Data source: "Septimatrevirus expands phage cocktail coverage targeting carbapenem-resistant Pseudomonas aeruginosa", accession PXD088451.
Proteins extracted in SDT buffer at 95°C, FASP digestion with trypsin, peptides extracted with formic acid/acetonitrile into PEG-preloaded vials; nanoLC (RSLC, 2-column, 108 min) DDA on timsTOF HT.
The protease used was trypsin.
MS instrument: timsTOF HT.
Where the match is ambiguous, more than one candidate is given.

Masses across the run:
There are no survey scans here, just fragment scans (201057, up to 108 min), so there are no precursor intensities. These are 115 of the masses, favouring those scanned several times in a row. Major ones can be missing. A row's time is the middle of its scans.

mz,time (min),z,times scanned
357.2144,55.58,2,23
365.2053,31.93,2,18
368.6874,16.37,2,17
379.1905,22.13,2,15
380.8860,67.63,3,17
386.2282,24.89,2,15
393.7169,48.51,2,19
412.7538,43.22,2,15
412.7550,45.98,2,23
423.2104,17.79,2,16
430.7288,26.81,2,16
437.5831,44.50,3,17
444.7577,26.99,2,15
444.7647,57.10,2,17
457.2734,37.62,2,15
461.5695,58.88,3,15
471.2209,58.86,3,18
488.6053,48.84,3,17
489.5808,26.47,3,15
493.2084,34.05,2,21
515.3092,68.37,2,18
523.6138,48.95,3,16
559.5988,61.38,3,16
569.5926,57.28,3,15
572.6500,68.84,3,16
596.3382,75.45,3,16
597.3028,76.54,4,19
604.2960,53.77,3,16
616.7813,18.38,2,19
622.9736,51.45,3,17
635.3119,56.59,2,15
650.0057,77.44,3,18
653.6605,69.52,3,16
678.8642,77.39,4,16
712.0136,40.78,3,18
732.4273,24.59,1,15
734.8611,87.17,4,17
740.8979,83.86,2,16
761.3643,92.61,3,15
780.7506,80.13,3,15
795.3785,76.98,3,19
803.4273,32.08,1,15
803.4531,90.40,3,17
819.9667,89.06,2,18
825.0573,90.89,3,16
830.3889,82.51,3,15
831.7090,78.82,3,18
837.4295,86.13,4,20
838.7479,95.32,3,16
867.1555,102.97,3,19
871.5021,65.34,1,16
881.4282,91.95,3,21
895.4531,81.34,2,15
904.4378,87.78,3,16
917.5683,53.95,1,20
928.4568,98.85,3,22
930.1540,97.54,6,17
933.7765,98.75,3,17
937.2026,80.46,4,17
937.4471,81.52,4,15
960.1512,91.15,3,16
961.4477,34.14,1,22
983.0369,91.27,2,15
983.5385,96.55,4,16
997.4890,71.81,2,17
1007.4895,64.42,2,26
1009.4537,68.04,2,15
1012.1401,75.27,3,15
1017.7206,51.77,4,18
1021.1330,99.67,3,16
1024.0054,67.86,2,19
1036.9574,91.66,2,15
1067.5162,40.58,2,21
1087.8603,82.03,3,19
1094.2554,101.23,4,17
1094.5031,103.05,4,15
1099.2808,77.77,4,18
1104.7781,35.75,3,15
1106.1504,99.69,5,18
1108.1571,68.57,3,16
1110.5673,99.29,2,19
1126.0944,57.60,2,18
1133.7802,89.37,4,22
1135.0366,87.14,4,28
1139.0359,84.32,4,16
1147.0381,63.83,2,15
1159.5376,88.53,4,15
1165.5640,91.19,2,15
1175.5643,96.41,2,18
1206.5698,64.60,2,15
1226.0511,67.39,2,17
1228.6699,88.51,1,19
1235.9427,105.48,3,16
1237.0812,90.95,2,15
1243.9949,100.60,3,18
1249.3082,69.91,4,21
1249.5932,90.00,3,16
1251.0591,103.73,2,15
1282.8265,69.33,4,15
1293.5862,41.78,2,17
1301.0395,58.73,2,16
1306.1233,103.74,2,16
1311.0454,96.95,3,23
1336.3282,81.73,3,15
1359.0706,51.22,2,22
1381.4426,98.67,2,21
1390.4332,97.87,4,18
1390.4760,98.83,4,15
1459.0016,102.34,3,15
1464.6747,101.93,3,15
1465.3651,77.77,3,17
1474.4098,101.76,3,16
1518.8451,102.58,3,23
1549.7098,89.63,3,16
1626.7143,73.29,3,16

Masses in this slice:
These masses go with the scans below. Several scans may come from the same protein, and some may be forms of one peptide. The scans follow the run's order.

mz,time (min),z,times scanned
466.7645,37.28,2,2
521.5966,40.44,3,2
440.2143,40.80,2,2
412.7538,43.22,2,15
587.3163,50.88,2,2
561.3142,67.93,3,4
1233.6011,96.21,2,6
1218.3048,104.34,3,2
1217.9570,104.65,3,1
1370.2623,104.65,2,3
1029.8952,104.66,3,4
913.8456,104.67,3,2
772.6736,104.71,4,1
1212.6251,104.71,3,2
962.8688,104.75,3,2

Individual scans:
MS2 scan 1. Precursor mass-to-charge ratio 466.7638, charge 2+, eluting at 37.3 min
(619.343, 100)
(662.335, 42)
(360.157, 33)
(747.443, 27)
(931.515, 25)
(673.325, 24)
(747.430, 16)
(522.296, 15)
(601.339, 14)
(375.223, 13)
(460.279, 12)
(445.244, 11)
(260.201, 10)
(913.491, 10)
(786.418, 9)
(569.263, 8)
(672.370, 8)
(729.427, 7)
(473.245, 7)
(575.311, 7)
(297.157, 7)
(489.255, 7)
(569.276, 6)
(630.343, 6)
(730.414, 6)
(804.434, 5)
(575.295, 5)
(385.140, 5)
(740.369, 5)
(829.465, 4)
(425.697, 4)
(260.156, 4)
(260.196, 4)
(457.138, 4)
Fragment assignments:
260.196,y2
297.157,b3-NH3
360.157,int. PFD
375.223,y3
522.296,y4
601.339,y5-H2O
619.343,y5
673.325,b6
729.427,y6-H2O
730.414,y6-NH3
747.443,y6
786.418,b7
Hits:
1) NAKPFDLK [very high, 98%]

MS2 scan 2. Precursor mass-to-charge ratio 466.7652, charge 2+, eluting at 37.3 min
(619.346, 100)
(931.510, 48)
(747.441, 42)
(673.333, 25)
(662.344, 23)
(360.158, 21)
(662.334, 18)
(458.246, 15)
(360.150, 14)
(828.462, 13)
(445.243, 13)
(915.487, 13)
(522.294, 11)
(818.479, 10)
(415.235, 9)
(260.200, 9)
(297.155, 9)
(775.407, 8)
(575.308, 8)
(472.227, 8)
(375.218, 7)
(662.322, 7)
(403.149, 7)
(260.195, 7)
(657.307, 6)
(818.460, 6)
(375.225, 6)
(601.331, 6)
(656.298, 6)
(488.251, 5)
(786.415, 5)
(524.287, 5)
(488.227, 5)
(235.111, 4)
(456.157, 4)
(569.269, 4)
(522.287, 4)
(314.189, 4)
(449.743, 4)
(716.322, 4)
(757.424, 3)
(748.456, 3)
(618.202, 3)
The same precursor as scan 1 and at about the same time. Recurring here: scan 1's b6, b7, y2, y3, y4, y5 and y6.
Fragment assignments:
260.195,y2
297.155,b3-NH3
360.158,int. PFD
375.225,y3
488.251,int. KPFD
522.294,y4
601.331,y5-H2O
619.346,y5
673.333,b6
747.441,y6
786.415,b7
818.479,y7
Hits:
1) NAKPFDLK [very high, 99%]

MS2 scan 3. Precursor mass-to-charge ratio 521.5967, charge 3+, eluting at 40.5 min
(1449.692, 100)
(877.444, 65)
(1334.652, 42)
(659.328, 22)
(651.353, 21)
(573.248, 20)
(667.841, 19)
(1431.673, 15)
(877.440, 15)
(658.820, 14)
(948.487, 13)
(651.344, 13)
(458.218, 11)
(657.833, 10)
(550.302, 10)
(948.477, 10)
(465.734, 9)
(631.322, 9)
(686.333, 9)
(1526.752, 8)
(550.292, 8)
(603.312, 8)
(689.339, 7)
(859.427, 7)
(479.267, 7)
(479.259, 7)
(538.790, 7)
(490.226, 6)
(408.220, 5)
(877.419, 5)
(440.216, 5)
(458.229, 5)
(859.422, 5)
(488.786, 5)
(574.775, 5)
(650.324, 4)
Fragment assignments:
408.220,y3
465.734,y9-H2O++
479.259,y4
538.790,y10++
550.302,y5
603.312,y11++
651.344,y6
658.820,y12-H2O++
659.328,y12-NH3++
667.841,y12++
686.333,b6
859.427,y8-H2O
877.440,y8
948.477,y9
1334.652,y12
1431.673,y13-H2O
1449.692,y13
Hits:
1) LDEEKAPETAANFK [very high, 99%]

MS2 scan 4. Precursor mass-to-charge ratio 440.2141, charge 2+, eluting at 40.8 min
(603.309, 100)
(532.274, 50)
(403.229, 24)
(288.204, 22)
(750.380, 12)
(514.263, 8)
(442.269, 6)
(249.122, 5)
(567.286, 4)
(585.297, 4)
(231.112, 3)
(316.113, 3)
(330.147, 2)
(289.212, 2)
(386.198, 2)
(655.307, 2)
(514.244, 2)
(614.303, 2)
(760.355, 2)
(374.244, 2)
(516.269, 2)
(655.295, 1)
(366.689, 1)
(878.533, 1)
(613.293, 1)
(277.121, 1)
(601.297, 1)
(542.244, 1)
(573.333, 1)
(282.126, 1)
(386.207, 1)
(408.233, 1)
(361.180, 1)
Fragment assignments:
249.122,a2
277.121,b2
288.204,y2
316.113,int. AED
330.147,b3-H2O
366.689,y6-H2O++
386.207,y3-NH3
403.229,y3
514.263,y4-H2O
532.274,y4
585.297,y5-H2O
603.309,y5
750.380,y6
Hits:
1) EFAEDIR [very high, 99%]

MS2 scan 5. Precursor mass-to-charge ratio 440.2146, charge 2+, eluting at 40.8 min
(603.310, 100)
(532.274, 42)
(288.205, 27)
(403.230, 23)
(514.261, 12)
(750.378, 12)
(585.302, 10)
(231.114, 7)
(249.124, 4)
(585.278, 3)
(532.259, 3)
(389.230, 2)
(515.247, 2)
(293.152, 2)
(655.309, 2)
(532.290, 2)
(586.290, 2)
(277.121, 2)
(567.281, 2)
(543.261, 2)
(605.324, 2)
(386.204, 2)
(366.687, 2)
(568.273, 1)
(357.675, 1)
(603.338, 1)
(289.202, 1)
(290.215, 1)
The same precursor as scan 4 and at about the same time. Recurring here: that scan's b2, y2, y3, y4, y5 and y6.
Fragment assignments:
249.124,a2
277.121,b2
288.205,y2
293.152,y5-H2O++
366.687,y6-H2O++
386.204,y3-NH3
403.230,y3
514.261,y4-H2O
515.247,y4-NH3
532.274,y4
585.302,y5-H2O
586.290,y5-NH3
603.310,y5
750.378,y6
Hits:
1) EFAEDIR [very high, 99%]

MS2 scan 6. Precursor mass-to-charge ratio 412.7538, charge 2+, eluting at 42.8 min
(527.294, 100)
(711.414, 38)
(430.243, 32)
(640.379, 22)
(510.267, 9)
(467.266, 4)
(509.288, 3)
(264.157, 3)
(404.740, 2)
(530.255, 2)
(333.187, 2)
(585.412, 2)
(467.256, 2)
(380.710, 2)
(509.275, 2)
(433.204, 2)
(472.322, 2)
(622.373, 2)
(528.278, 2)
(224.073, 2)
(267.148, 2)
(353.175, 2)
Fragment assignments:
333.187,y3
430.243,y4
509.288,y5-H2O
510.267,y5-NH3
527.294,y5
622.373,y6-H2O
640.379,y6
711.414,y7
Hits:
1) IALPPSAR [very high, 99%]

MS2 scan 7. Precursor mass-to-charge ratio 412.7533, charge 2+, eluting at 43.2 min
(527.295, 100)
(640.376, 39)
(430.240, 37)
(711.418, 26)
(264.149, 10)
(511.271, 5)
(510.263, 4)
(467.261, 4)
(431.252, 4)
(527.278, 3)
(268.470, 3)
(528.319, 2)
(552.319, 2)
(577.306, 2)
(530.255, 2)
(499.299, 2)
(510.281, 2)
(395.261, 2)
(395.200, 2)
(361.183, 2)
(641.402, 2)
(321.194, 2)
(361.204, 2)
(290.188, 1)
The same precursor as scan 6 and at about the same time. Shared peaks include scan 6's y4, y5, y6 and y7.
Fragment assignments:
264.149,y5++
395.261,b4
430.240,y4
510.263,y5-NH3
527.295,y5
640.376,y6
711.418,y7
Hits:
1) IALPPSAR [very high, 99%]

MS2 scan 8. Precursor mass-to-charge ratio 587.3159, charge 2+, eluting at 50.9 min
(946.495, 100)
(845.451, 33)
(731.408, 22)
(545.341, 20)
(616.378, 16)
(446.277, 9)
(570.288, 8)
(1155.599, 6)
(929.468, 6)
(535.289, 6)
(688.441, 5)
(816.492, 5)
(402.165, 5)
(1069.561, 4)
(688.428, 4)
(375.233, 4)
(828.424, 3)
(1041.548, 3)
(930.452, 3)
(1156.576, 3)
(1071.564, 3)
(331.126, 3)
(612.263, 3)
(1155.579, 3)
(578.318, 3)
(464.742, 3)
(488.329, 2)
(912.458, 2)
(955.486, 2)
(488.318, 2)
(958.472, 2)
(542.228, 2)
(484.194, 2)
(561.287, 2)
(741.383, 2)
Fragment assignments:
331.126,int. TND
375.233,y3
402.165,int. TNDA
446.277,y4
464.742,y9-H2O++
545.341,y5
578.318,precursor-H2O++
612.263,b6-NH3
616.378,y6
731.408,y7
828.424,y8-NH3
845.451,y8
929.468,y9-NH3
946.495,y9
Hits:
1) NITNDAVASLR [very high, 99%]

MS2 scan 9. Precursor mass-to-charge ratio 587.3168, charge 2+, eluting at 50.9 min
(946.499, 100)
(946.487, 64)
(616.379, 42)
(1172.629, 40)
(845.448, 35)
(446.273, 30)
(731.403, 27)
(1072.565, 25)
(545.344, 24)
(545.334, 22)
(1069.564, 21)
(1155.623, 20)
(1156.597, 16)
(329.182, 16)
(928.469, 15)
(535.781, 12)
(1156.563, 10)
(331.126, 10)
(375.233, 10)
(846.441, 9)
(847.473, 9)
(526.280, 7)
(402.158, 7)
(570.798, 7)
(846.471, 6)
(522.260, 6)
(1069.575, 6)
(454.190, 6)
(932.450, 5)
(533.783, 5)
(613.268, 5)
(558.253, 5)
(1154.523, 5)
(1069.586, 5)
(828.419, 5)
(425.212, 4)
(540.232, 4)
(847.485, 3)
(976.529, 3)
The same precursor as scan 8 and at about the same time. Shared peaks include scan 8's y3, y4, y5, y6, y7, y8 and y9.
Fragment assignments:
329.182,b3
331.126,int. TND
375.233,y3
425.212,b4-H2O
446.273,y4
545.344,y5
558.253,b5
616.379,y6
731.403,y7
828.419,y8-NH3
845.448,y8
946.499,y9
Hits:
1) NITNDAVASLR [very high, 99%]

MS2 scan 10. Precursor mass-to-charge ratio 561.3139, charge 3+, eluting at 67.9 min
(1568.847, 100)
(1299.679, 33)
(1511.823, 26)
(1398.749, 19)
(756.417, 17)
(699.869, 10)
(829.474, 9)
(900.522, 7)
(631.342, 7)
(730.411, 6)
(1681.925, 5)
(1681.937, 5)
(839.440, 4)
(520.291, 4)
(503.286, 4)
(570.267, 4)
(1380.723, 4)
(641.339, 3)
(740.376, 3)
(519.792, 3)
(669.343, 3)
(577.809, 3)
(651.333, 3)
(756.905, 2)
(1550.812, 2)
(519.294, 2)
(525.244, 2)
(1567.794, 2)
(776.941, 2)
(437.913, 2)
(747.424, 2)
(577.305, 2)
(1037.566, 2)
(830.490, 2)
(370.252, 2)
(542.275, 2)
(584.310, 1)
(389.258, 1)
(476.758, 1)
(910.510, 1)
Fragment assignments:
476.758,b9++
503.286,y4
519.294,y9++
519.792,y9++ iso1
631.342,y5
641.339,y11-H2O++
699.869,y12++
730.411,y6
747.424,y13-H2O++
756.417,y13++
829.474,y7
900.522,y8
1037.566,y9
1299.679,y11
1380.723,y12-H2O
1398.749,y12
1511.823,y13
1550.812,y14-H2O
1568.847,y14
1681.937,precursor
Hits:
1) IGLVFDHAVVQDQIK [very high, 99%]

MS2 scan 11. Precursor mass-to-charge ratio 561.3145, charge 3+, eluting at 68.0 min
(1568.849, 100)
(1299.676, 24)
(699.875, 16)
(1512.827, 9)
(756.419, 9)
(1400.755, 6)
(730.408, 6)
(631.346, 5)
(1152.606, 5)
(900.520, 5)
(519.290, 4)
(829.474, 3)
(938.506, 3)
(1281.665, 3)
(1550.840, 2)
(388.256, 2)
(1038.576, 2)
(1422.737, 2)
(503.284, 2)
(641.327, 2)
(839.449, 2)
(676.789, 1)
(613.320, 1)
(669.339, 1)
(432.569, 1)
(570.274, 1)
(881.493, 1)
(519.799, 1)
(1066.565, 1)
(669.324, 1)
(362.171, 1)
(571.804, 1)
The same precursor as scan 10 and at about the same time. Shared peaks include that scan's y6, y7, y8, y9++, y11, y12++, y13++ and y14.
Fragment assignments:
362.171,int. VFD
388.256,y3
503.284,y4
519.290,y9++
631.346,y5
641.327,y11-H2O++
699.875,y12++
730.408,y6
756.419,y13++
829.474,y7
900.520,y8
1152.606,y10
1281.665,y11-H2O
1299.676,y11
1422.737,b13
1550.840,y14-H2O
1568.849,y14
Hits:
1) IGLVFDHAVVQDQIK [very high, 99%]

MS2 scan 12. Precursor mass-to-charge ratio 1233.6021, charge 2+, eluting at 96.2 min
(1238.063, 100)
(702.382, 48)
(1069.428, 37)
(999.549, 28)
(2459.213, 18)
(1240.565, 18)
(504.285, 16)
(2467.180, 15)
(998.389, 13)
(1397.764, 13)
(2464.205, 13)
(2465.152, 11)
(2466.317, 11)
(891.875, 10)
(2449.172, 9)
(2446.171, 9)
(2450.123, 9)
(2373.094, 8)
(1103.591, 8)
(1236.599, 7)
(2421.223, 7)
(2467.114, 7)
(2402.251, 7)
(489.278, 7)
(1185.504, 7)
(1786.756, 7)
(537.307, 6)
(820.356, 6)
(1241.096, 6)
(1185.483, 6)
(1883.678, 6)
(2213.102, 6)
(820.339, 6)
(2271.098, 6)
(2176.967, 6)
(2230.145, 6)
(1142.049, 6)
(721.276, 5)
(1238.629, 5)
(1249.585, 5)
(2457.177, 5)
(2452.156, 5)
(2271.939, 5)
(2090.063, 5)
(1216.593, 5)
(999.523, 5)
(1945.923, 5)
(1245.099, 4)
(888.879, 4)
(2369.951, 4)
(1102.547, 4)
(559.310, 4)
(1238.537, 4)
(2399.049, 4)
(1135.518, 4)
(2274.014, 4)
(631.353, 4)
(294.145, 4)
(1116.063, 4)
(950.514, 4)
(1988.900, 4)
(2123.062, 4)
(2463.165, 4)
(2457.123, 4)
Fragment assignments:
294.145,y2
504.285,y4
537.307,int. PTPIQ
702.382,y6
998.389,b10
999.549,y9
1069.428,b11
1397.764,y13
Hits:
1) SGSAMDSNFTAPVTTPSIPTPIQF [moderate, 80%]

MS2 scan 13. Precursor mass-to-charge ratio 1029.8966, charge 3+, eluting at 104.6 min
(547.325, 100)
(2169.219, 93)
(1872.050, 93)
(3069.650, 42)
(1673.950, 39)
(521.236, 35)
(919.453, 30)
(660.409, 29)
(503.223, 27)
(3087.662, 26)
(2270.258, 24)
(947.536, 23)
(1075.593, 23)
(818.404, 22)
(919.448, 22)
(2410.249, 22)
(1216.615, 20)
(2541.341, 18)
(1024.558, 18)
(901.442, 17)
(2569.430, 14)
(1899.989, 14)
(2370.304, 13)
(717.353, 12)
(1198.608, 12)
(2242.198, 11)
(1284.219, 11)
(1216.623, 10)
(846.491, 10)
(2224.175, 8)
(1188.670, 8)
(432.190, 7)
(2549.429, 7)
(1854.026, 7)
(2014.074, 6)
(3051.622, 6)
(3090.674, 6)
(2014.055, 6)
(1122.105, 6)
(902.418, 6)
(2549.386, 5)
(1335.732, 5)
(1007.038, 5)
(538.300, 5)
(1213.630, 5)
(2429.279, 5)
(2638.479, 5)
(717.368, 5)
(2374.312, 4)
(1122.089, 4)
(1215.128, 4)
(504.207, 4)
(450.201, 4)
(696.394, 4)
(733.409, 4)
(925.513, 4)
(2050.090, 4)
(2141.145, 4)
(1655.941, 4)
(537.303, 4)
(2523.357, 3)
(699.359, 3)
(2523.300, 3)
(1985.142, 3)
Fragment assignments:
432.190,b4-H2O
450.201,b4
503.223,b5-H2O
504.207,b5-NH3
521.236,b5
537.303,int. PTPIQ
538.300,y9++
547.325,y5
660.409,y6
699.359,b7-H2O
717.353,b7
818.404,b8
846.491,y7
901.442,b9-H2O
902.418,b9-NH3
919.453,b9
947.536,y8
1075.593,y9
1188.670,y10
1198.608,b12-H2O
1216.623,b12
1284.219,y23++
1335.732,y11
1655.941,y14-H2O
1673.950,y14
1854.026,y16-H2O
1872.050,y16
1899.989,b18
1985.142,y17
2141.145,b20
2169.219,y19
2224.175,b21-H2O
2242.198,b21
2270.258,y20
2410.249,b22-H2O
2523.300,b23-H2O
2541.341,b23
2549.429,y23-H2O
2638.479,y24
3087.662,precursor
Hits:
1) SNFTAPVTTPSIPTPIQFLQTWLPGFVK [very high, 99%]

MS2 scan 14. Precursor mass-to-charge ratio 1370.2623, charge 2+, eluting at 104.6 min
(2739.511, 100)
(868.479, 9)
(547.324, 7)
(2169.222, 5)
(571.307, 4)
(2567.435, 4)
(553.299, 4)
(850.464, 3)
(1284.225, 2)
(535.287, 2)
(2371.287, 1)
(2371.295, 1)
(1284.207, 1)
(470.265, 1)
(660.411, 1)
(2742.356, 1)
Against scan 13, this peptide measures about 348.16 Da lighter. Shared peaks include that scan's y5, y6, y19 and y23++. Shifted by that mass: that scan's b9 to 571.307 (b6 here), b12 to 868.479 (b9 here).
Fragment assignments:
470.265,b5
547.324,y5
553.299,b6-H2O
571.307,b6
660.411,y6
850.464,b9-H2O
868.479,b9
1284.225,y23++
2169.222,y19
2371.295,y21
2567.435,y23
2739.511,precursor
Hits:
1) TAPVTTPSIPTPIQFLQTWLPGFVK [high, 90%]

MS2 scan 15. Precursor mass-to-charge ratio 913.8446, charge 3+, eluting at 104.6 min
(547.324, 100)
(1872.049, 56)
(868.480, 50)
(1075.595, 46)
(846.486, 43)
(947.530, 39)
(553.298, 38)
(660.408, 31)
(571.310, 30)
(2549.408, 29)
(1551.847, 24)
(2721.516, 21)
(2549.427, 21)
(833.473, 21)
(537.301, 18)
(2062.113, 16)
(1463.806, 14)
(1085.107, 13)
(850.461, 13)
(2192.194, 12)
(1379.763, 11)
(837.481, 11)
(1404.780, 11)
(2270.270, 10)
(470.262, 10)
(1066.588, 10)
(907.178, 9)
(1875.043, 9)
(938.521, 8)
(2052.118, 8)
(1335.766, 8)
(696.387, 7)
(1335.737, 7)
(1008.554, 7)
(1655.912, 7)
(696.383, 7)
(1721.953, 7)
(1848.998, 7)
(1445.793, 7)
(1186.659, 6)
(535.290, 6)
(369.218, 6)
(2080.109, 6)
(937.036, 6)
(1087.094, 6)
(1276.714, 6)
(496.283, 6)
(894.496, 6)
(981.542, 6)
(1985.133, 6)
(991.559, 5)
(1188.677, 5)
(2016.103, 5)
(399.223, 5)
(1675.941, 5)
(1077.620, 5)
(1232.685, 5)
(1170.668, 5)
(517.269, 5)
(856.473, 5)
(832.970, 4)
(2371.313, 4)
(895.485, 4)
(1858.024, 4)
Same neutral mass as scan 14, at another charge and at about the same time. The peaks in common include that scan's b5, b6, b9, y5, y6 and y21.
Fragment assignments:
369.218,b4
399.223,int. PVTT
470.262,b5
537.301,int. PTPIQ
547.324,y5
553.298,b6-H2O
571.310,b6
660.408,y6
837.481,y14++
846.486,y7
850.461,b9-H2O
868.480,b9
947.530,y8
1066.588,b11
1075.595,y9
1085.107,y19++
1170.668,y10-H2O
1188.677,y10
1276.714,b13
1335.737,y11
1404.780,b14
1445.793,y12-H2O
1463.806,y12
1551.847,b15
1655.912,y14-H2O
1872.049,y16
1985.133,y17
2052.118,a19
2062.113,b19-H2O
2080.109,b19
2270.270,y20
2371.313,y21
2549.408,y23-H2O
Hits:
1) TAPVTTPSIPTPIQFLQTWLPGFVK [very high, 99%]

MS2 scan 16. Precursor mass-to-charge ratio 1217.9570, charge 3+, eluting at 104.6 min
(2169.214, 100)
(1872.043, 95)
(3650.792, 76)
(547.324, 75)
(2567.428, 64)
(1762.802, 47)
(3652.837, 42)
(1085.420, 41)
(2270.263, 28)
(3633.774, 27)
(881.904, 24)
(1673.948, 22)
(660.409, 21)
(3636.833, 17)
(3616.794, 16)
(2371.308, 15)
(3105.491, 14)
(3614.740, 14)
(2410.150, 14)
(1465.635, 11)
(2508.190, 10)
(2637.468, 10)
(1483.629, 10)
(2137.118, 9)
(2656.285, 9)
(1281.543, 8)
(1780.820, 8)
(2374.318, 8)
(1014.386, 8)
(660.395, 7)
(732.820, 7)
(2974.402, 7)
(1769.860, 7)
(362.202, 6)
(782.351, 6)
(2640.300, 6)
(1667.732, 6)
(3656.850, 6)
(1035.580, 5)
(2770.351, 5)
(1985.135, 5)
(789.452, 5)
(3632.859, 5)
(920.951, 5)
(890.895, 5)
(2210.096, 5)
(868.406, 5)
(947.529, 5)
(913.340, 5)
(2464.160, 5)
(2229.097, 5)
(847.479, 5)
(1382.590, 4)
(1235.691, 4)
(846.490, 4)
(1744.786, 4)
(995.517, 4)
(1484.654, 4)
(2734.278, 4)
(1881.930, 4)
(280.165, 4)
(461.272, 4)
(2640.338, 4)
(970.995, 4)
Compared with scan 13, the neutral mass is about 564.18 Da heavier. Shared peaks include that scan's y6, y7, y8, y14, y16, y17, y19 and y20. Shifted by that mass: that scan's b4 to 1014.386 (b10 here), b5 to 1085.420 (b11 here), b7 to 1281.543 (b13 here), b8 to 1382.590 (b14 here), b9 to 1483.629 (b15 here).
Fragment assignments:
547.324,y5
660.409,y6
846.490,y7
913.340,b9
947.529,y8
1014.386,b10
1085.420,b11
1235.691,y22++
1281.543,b13
1382.590,b14
1465.635,b15-H2O
1483.629,b15
1667.732,b17
1673.948,y14
1762.802,b18-H2O
1780.820,b18
1872.043,y16
1985.135,y17
2169.214,y19
2270.263,y20
2371.308,y21
2464.160,b24
2567.428,y23
2974.402,b28-H2O
Hits:
1) SGSAM[Oxidation]DSNFTAPVTTPSIPTPIQFLQTWLPGFVK [high, 90%]

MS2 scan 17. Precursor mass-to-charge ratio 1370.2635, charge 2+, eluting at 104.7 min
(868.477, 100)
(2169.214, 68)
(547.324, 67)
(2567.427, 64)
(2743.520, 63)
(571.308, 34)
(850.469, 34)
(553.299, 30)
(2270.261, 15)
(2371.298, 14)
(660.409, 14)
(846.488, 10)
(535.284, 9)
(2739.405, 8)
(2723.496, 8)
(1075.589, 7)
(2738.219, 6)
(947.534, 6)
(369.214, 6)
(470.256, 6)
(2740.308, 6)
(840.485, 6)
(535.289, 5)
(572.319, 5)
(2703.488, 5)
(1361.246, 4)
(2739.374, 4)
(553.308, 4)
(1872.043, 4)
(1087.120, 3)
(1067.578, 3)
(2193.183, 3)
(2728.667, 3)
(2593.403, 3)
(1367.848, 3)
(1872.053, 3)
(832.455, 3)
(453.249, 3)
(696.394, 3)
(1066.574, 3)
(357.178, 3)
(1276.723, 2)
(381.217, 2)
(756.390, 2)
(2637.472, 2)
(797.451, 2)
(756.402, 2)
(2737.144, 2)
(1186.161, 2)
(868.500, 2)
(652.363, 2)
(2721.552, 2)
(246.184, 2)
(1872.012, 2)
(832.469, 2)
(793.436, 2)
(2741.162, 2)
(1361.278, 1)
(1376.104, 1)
The same neutral mass as scan 15, in a different charge state and at about the same time. Shared peaks include that scan's y5, y6, y7, y8, y9, y16, y20 and y21.
Fragment assignments:
246.184,y2
369.214,b4
470.256,b5
547.324,y5
553.299,b6-H2O
571.308,b6
660.409,y6
840.485,a9
846.488,y7
850.469,b9-H2O
868.477,b9
947.534,y8
1066.574,b11
1067.578,b11 iso1
1075.589,y9
1186.161,y21++
1276.723,b13
1361.246,precursor-H2O++
1872.043,y16
2169.214,y19
2193.183,b20
2270.261,y20
2371.298,y21
2567.427,y23
2593.403,b24
Hits:
1) TAPVTTPSIPTPIQFLQTWLPGFVK [very high, 99%]

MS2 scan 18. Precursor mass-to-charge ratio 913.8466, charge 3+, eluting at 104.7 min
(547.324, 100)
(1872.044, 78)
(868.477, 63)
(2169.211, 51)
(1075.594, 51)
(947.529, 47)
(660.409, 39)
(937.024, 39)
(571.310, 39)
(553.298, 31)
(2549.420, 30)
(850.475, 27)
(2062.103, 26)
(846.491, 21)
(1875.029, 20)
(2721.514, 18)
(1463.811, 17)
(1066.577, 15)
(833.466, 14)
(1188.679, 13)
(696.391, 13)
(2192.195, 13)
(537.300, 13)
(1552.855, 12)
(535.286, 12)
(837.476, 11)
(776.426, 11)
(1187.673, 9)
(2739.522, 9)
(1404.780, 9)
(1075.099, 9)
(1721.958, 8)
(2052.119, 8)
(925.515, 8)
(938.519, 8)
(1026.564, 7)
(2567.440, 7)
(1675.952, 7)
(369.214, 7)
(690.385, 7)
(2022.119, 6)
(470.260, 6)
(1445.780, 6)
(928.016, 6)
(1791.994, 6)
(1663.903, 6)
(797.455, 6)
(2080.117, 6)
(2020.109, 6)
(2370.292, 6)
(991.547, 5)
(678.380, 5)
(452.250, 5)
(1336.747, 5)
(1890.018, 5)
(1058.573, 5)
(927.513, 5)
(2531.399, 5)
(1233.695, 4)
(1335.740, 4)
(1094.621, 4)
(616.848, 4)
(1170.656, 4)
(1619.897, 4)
The same neutral mass as scan 17, in a different charge state and at about the same time. Recurring here: scan 17's y5, y6, y7, y8, y9, y16, y19 and y23.
Fragment assignments:
369.214,b4
452.250,b5-H2O
470.260,b5
537.300,int. PTPIQ
547.324,y5
553.298,b6-H2O
571.310,b6
660.409,y6
837.476,y14++
846.491,y7
850.475,b9-H2O
868.477,b9
927.513,y16-H2O++
928.016,y16-NH3++
947.529,y8
1058.573,y9-NH3
1066.577,b11
1075.594,y9
1170.656,y10-H2O
1188.679,y10
1335.740,y11
1336.747,y11 iso1
1404.780,b14
1445.780,y12-H2O
1463.811,y12
1872.044,y16
2052.119,a19
2062.103,b19-H2O
2080.117,b19
2169.211,y19
2549.420,y23-H2O
2567.440,y23
2739.522,precursor
Hits:
1) TAPVTTPSIPTPIQFLQTWLPGFVK [very high, 99%]

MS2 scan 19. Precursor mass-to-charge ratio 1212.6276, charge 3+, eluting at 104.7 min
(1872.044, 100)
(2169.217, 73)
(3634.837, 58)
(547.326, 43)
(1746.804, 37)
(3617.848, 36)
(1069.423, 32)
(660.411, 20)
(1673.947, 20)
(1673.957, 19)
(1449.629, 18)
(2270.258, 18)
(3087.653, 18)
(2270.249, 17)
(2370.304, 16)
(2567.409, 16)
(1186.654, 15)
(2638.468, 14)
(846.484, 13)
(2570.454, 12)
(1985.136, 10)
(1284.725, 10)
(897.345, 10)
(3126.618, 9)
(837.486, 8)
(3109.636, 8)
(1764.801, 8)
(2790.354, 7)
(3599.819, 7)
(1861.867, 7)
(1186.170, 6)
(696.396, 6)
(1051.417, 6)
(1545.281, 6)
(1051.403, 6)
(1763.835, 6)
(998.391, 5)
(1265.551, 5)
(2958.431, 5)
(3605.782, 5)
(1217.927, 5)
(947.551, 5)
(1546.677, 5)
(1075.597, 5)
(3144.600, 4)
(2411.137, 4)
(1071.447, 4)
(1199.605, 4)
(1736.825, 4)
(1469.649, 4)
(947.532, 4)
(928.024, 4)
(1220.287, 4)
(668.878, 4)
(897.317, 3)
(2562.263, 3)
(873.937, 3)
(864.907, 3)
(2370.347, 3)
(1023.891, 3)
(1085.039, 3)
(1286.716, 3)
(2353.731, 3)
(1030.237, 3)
Against scan 16, the neutral mass is about 15.99 Da lighter. The peaks in common include scan 16's y7, y8, y14, y16, y17, y19, y20 and y23. Shifted by that mass: that scan's b9 to 897.345, b10 to 998.391, b11 to 1069.423, b13 to 1265.551, b18 to 1764.801.
Fragment assignments:
547.326,y5
660.411,y6
837.486,y14++
846.484,y7
897.345,b9
928.024,y16-NH3++
947.532,y8
998.391,b10
1051.417,b11-H2O
1069.423,b11
1075.597,y9
1186.170,y21++
1265.551,b13
1449.629,b15-H2O
1546.677,b16-H2O
1673.947,y14
1736.825,a18
1746.804,b18-H2O
1764.801,b18
1861.867,b19
1872.044,y16
1985.136,y17
2169.217,y19
2270.258,y20
2567.409,y23
2638.468,y24
2790.354,b27
2958.431,b28-H2O
3087.653,y28
Hits:
1) SGSAMDSNFTAPVTTPSIPTPIQFLQTWLPGFVK [high, 90%]

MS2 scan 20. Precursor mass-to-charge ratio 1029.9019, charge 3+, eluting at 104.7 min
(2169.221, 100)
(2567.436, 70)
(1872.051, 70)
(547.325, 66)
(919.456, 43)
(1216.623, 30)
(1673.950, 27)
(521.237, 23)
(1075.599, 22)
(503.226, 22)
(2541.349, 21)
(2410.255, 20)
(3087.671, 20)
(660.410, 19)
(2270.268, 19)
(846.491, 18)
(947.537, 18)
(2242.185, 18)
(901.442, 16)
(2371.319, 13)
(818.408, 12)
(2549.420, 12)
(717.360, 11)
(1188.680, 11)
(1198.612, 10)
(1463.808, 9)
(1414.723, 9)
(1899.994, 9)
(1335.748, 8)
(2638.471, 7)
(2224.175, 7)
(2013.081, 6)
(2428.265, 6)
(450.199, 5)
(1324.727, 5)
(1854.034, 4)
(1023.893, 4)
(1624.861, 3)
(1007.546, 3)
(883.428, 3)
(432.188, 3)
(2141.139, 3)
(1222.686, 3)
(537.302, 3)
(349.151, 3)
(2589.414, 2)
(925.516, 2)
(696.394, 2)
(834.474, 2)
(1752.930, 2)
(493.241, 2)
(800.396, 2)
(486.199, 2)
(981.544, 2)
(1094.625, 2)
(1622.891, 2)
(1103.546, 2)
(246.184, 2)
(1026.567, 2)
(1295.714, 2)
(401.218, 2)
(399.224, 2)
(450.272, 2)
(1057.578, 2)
The same precursor as scan 13 and at about the same time. The peaks in common include that scan's y9, y10, y11, y14, y16, y19, y20 and y24.
Fragment assignments:
246.184,y2
349.151,b3
399.224,int. PVTT
401.218,int. TWL
432.188,b4-H2O
450.199,b4
450.272,y4
493.241,a5
503.226,b5-H2O
521.237,b5
537.302,int. PTPIQ
547.325,y5
660.410,y6
717.360,b7
800.396,b8-H2O
818.408,b8
846.491,y7
901.442,b9-H2O
919.456,b9
947.537,y8
1023.893,precursor-H2O+++
1057.578,y9-H2O
1075.599,y9
1103.546,b11
1188.680,y10
1198.612,b12-H2O
1216.623,b12
1335.748,y11
1414.723,b14
1463.808,y12
1624.861,b16
1673.950,y14
1752.930,b17
1854.034,y16-H2O
1872.051,y16
1899.994,b18
2013.081,b19
2141.139,b20
2169.221,y19
2224.175,b21-H2O
2242.185,b21
2270.268,y20
2371.319,y21
2410.255,b22-H2O
2428.265,b22
2541.349,b23
2549.420,y23-H2O
2567.436,y23
2638.471,y24
3087.671,precursor
Hits:
1) SNFTAPVTTPSIPTPIQFLQTWLPGFVK [high, 90%]

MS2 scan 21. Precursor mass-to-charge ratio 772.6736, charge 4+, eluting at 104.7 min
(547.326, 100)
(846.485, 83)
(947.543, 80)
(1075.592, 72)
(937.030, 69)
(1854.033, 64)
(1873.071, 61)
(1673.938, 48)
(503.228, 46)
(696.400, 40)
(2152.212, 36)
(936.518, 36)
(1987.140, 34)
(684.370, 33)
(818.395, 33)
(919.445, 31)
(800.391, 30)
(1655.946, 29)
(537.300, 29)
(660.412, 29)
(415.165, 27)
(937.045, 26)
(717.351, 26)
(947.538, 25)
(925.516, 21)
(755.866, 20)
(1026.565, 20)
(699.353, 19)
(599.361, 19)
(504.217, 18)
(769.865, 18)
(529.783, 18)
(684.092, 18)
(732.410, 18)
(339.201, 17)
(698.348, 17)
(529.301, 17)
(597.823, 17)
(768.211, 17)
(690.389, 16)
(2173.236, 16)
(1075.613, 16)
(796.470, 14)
Same neutral mass as scan 13, in a different charge state and at about the same time. The peaks in common include that scan's b8, b9, y5, y6, y7, y8, y9 and y14.
Fragment assignments:
339.201,int. PIQ
503.228,b5-H2O
504.217,b5-NH3
529.301,y9-H2O++
529.783,y9-NH3++
537.300,int. PTPIQ
547.326,y5
660.412,y6
684.370,int. PTPIQF
699.353,b7-H2O
717.351,b7
732.410,y12++
800.391,b8-H2O
818.395,b8
846.485,y7
919.445,b9
936.518,y16++
947.538,y8
1075.592,y9
1655.946,y14-H2O
1673.938,y14
1854.033,y16-H2O
2152.212,y19-NH3
Hits:
1) SNFTAPVTTPSIPTPIQFLQTWLPGFVK [high, 90%]

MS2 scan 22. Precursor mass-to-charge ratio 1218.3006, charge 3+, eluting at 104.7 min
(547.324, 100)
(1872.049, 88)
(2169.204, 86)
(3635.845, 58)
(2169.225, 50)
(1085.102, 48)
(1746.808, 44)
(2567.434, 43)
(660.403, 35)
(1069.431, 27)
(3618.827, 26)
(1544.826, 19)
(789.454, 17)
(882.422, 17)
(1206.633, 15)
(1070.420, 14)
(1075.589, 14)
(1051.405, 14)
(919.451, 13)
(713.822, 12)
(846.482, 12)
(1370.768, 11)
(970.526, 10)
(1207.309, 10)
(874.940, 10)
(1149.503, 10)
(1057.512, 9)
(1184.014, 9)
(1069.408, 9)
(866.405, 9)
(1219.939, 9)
Fragment assignments:
547.324,y5
660.403,y6
846.482,y7
1051.405,b11-H2O
1069.431,b11
1075.589,y9
1085.102,y19++
1872.049,y16
2169.204,y19
Hits:
1) SGSAMDSNFTAP[Oxidation]VTTPSIPTPIQFLQTWLPGFVK via the M+1 peak [low, 40%]
2) SGSAM[Oxidation]DSNFTAPVTTPSIPTPIQFLQTWLPGFVK via the M+1 peak [very low, 15%]
These differ only in where the modification sits.

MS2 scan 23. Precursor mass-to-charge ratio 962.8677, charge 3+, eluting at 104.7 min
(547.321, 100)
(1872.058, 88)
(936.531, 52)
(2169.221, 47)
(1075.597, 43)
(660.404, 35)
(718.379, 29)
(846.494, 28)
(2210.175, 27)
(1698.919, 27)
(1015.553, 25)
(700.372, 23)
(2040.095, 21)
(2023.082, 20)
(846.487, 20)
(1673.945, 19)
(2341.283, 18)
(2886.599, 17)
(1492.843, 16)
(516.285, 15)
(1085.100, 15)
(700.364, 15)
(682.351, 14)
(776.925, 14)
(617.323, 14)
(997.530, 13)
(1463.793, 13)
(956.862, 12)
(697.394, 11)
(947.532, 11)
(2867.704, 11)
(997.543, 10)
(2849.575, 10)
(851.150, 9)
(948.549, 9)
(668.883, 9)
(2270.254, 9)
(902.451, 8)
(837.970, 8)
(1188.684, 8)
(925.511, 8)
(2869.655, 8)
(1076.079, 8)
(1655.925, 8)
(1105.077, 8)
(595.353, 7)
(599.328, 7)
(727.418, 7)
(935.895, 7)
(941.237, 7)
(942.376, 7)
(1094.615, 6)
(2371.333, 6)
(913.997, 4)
Against scan 18, the neutral mass is about 147.06 Da heavier. The peaks in common include that scan's y6, y7, y8, y9, y10, y12, y16 and y19. Shifted by that mass: that scan's b4 to 516.285 (b5 here), b5 to 617.323 (b6 here), b6 to 718.379 (b7 here), b9 to 1015.553 (b10 here).
Fragment assignments:
516.285,b5
547.321,y5
599.328,b6-H2O
617.323,b6
660.404,y6
700.364,b7-H2O
718.379,b7
727.418,int. PIQFLQ
846.487,y7
902.451,b9
936.531,y16++
947.532,y8
956.862,precursor-H2O+++
997.530,b10-H2O
1015.553,b10
1075.597,y9
1085.100,y19++
1188.684,y10
1463.793,y12
1655.925,y14-H2O
1673.945,y14
1698.919,b16
1872.058,y16
2023.082,b19-H2O
2169.221,y19
2210.175,b20-NH3
2270.254,y20
2371.333,y21
2886.599,precursor
Hits:
1) FTAPVTTPSIPTPIQFLQTWLPGFVK [very high, 99%]

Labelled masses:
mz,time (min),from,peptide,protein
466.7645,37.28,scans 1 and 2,NAKPFDLK,Capsid and scaffold protein (A0A6M4B771)
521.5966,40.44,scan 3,LDEEKAPETAANFK,-
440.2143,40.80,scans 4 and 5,EFAEDIR,-
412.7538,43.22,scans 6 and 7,IALPPSAR,-
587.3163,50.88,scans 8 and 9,NITNDAVASLR,Capsid and scaffold protein (A0A6M4B771)
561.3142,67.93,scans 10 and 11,IGLVFDHAVVQDQIK,Capsid and scaffold protein (A0A6M4B771)
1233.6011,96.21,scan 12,SGSAMDSNFTAPVTTPSIPTPIQF (uncertain),"Capsid and scaffold protein (A0A6M4B771), if the peptide is right"
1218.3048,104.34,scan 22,SGSAMDSNFTAP[Oxidation]VTTPSIPTPIQFLQTWLPGFVK via the M+1 peak (only a guess),"Capsid and scaffold protein (A0A6M4B771), if the peptide is right"
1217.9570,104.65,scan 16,SGSAM[Oxidation]DSNFTAPVTTPSIPTPIQFLQTWLPGFVK,Capsid and scaffold protein (A0A6M4B771)
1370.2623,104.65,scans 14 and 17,TAPVTTPSIPTPIQFLQTWLPGFVK,Capsid and scaffold protein (A0A6M4B771)
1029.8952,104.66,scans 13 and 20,SNFTAPVTTPSIPTPIQFLQTWLPGFVK,Capsid and scaffold protein (A0A6M4B771)
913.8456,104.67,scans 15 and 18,TAPVTTPSIPTPIQFLQTWLPGFVK,Capsid and scaffold protein (A0A6M4B771)
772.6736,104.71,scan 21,SNFTAPVTTPSIPTPIQFLQTWLPGFVK,Capsid and scaffold protein (A0A6M4B771)
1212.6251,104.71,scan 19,SGSAMDSNFTAPVTTPSIPTPIQFLQTWLPGFVK,Capsid and scaffold protein (A0A6M4B771)
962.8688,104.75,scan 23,FTAPVTTPSIPTPIQFLQTWLPGFVK,Capsid and scaffold protein (A0A6M4B771)

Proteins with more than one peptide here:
- Scans 1, 2, 8, 9, 10, 11, 13, 14, 15, 16, 17, 18, 19, 20, 21 and 23: 7 peptides of Capsid and scaffold protein (A0A6M4B771, Pseudomonas phage Epa15). These scans cover residues 15-33, 35-49 and 59-92 of its 382 residues. Scans 12 and 22 may belong here too.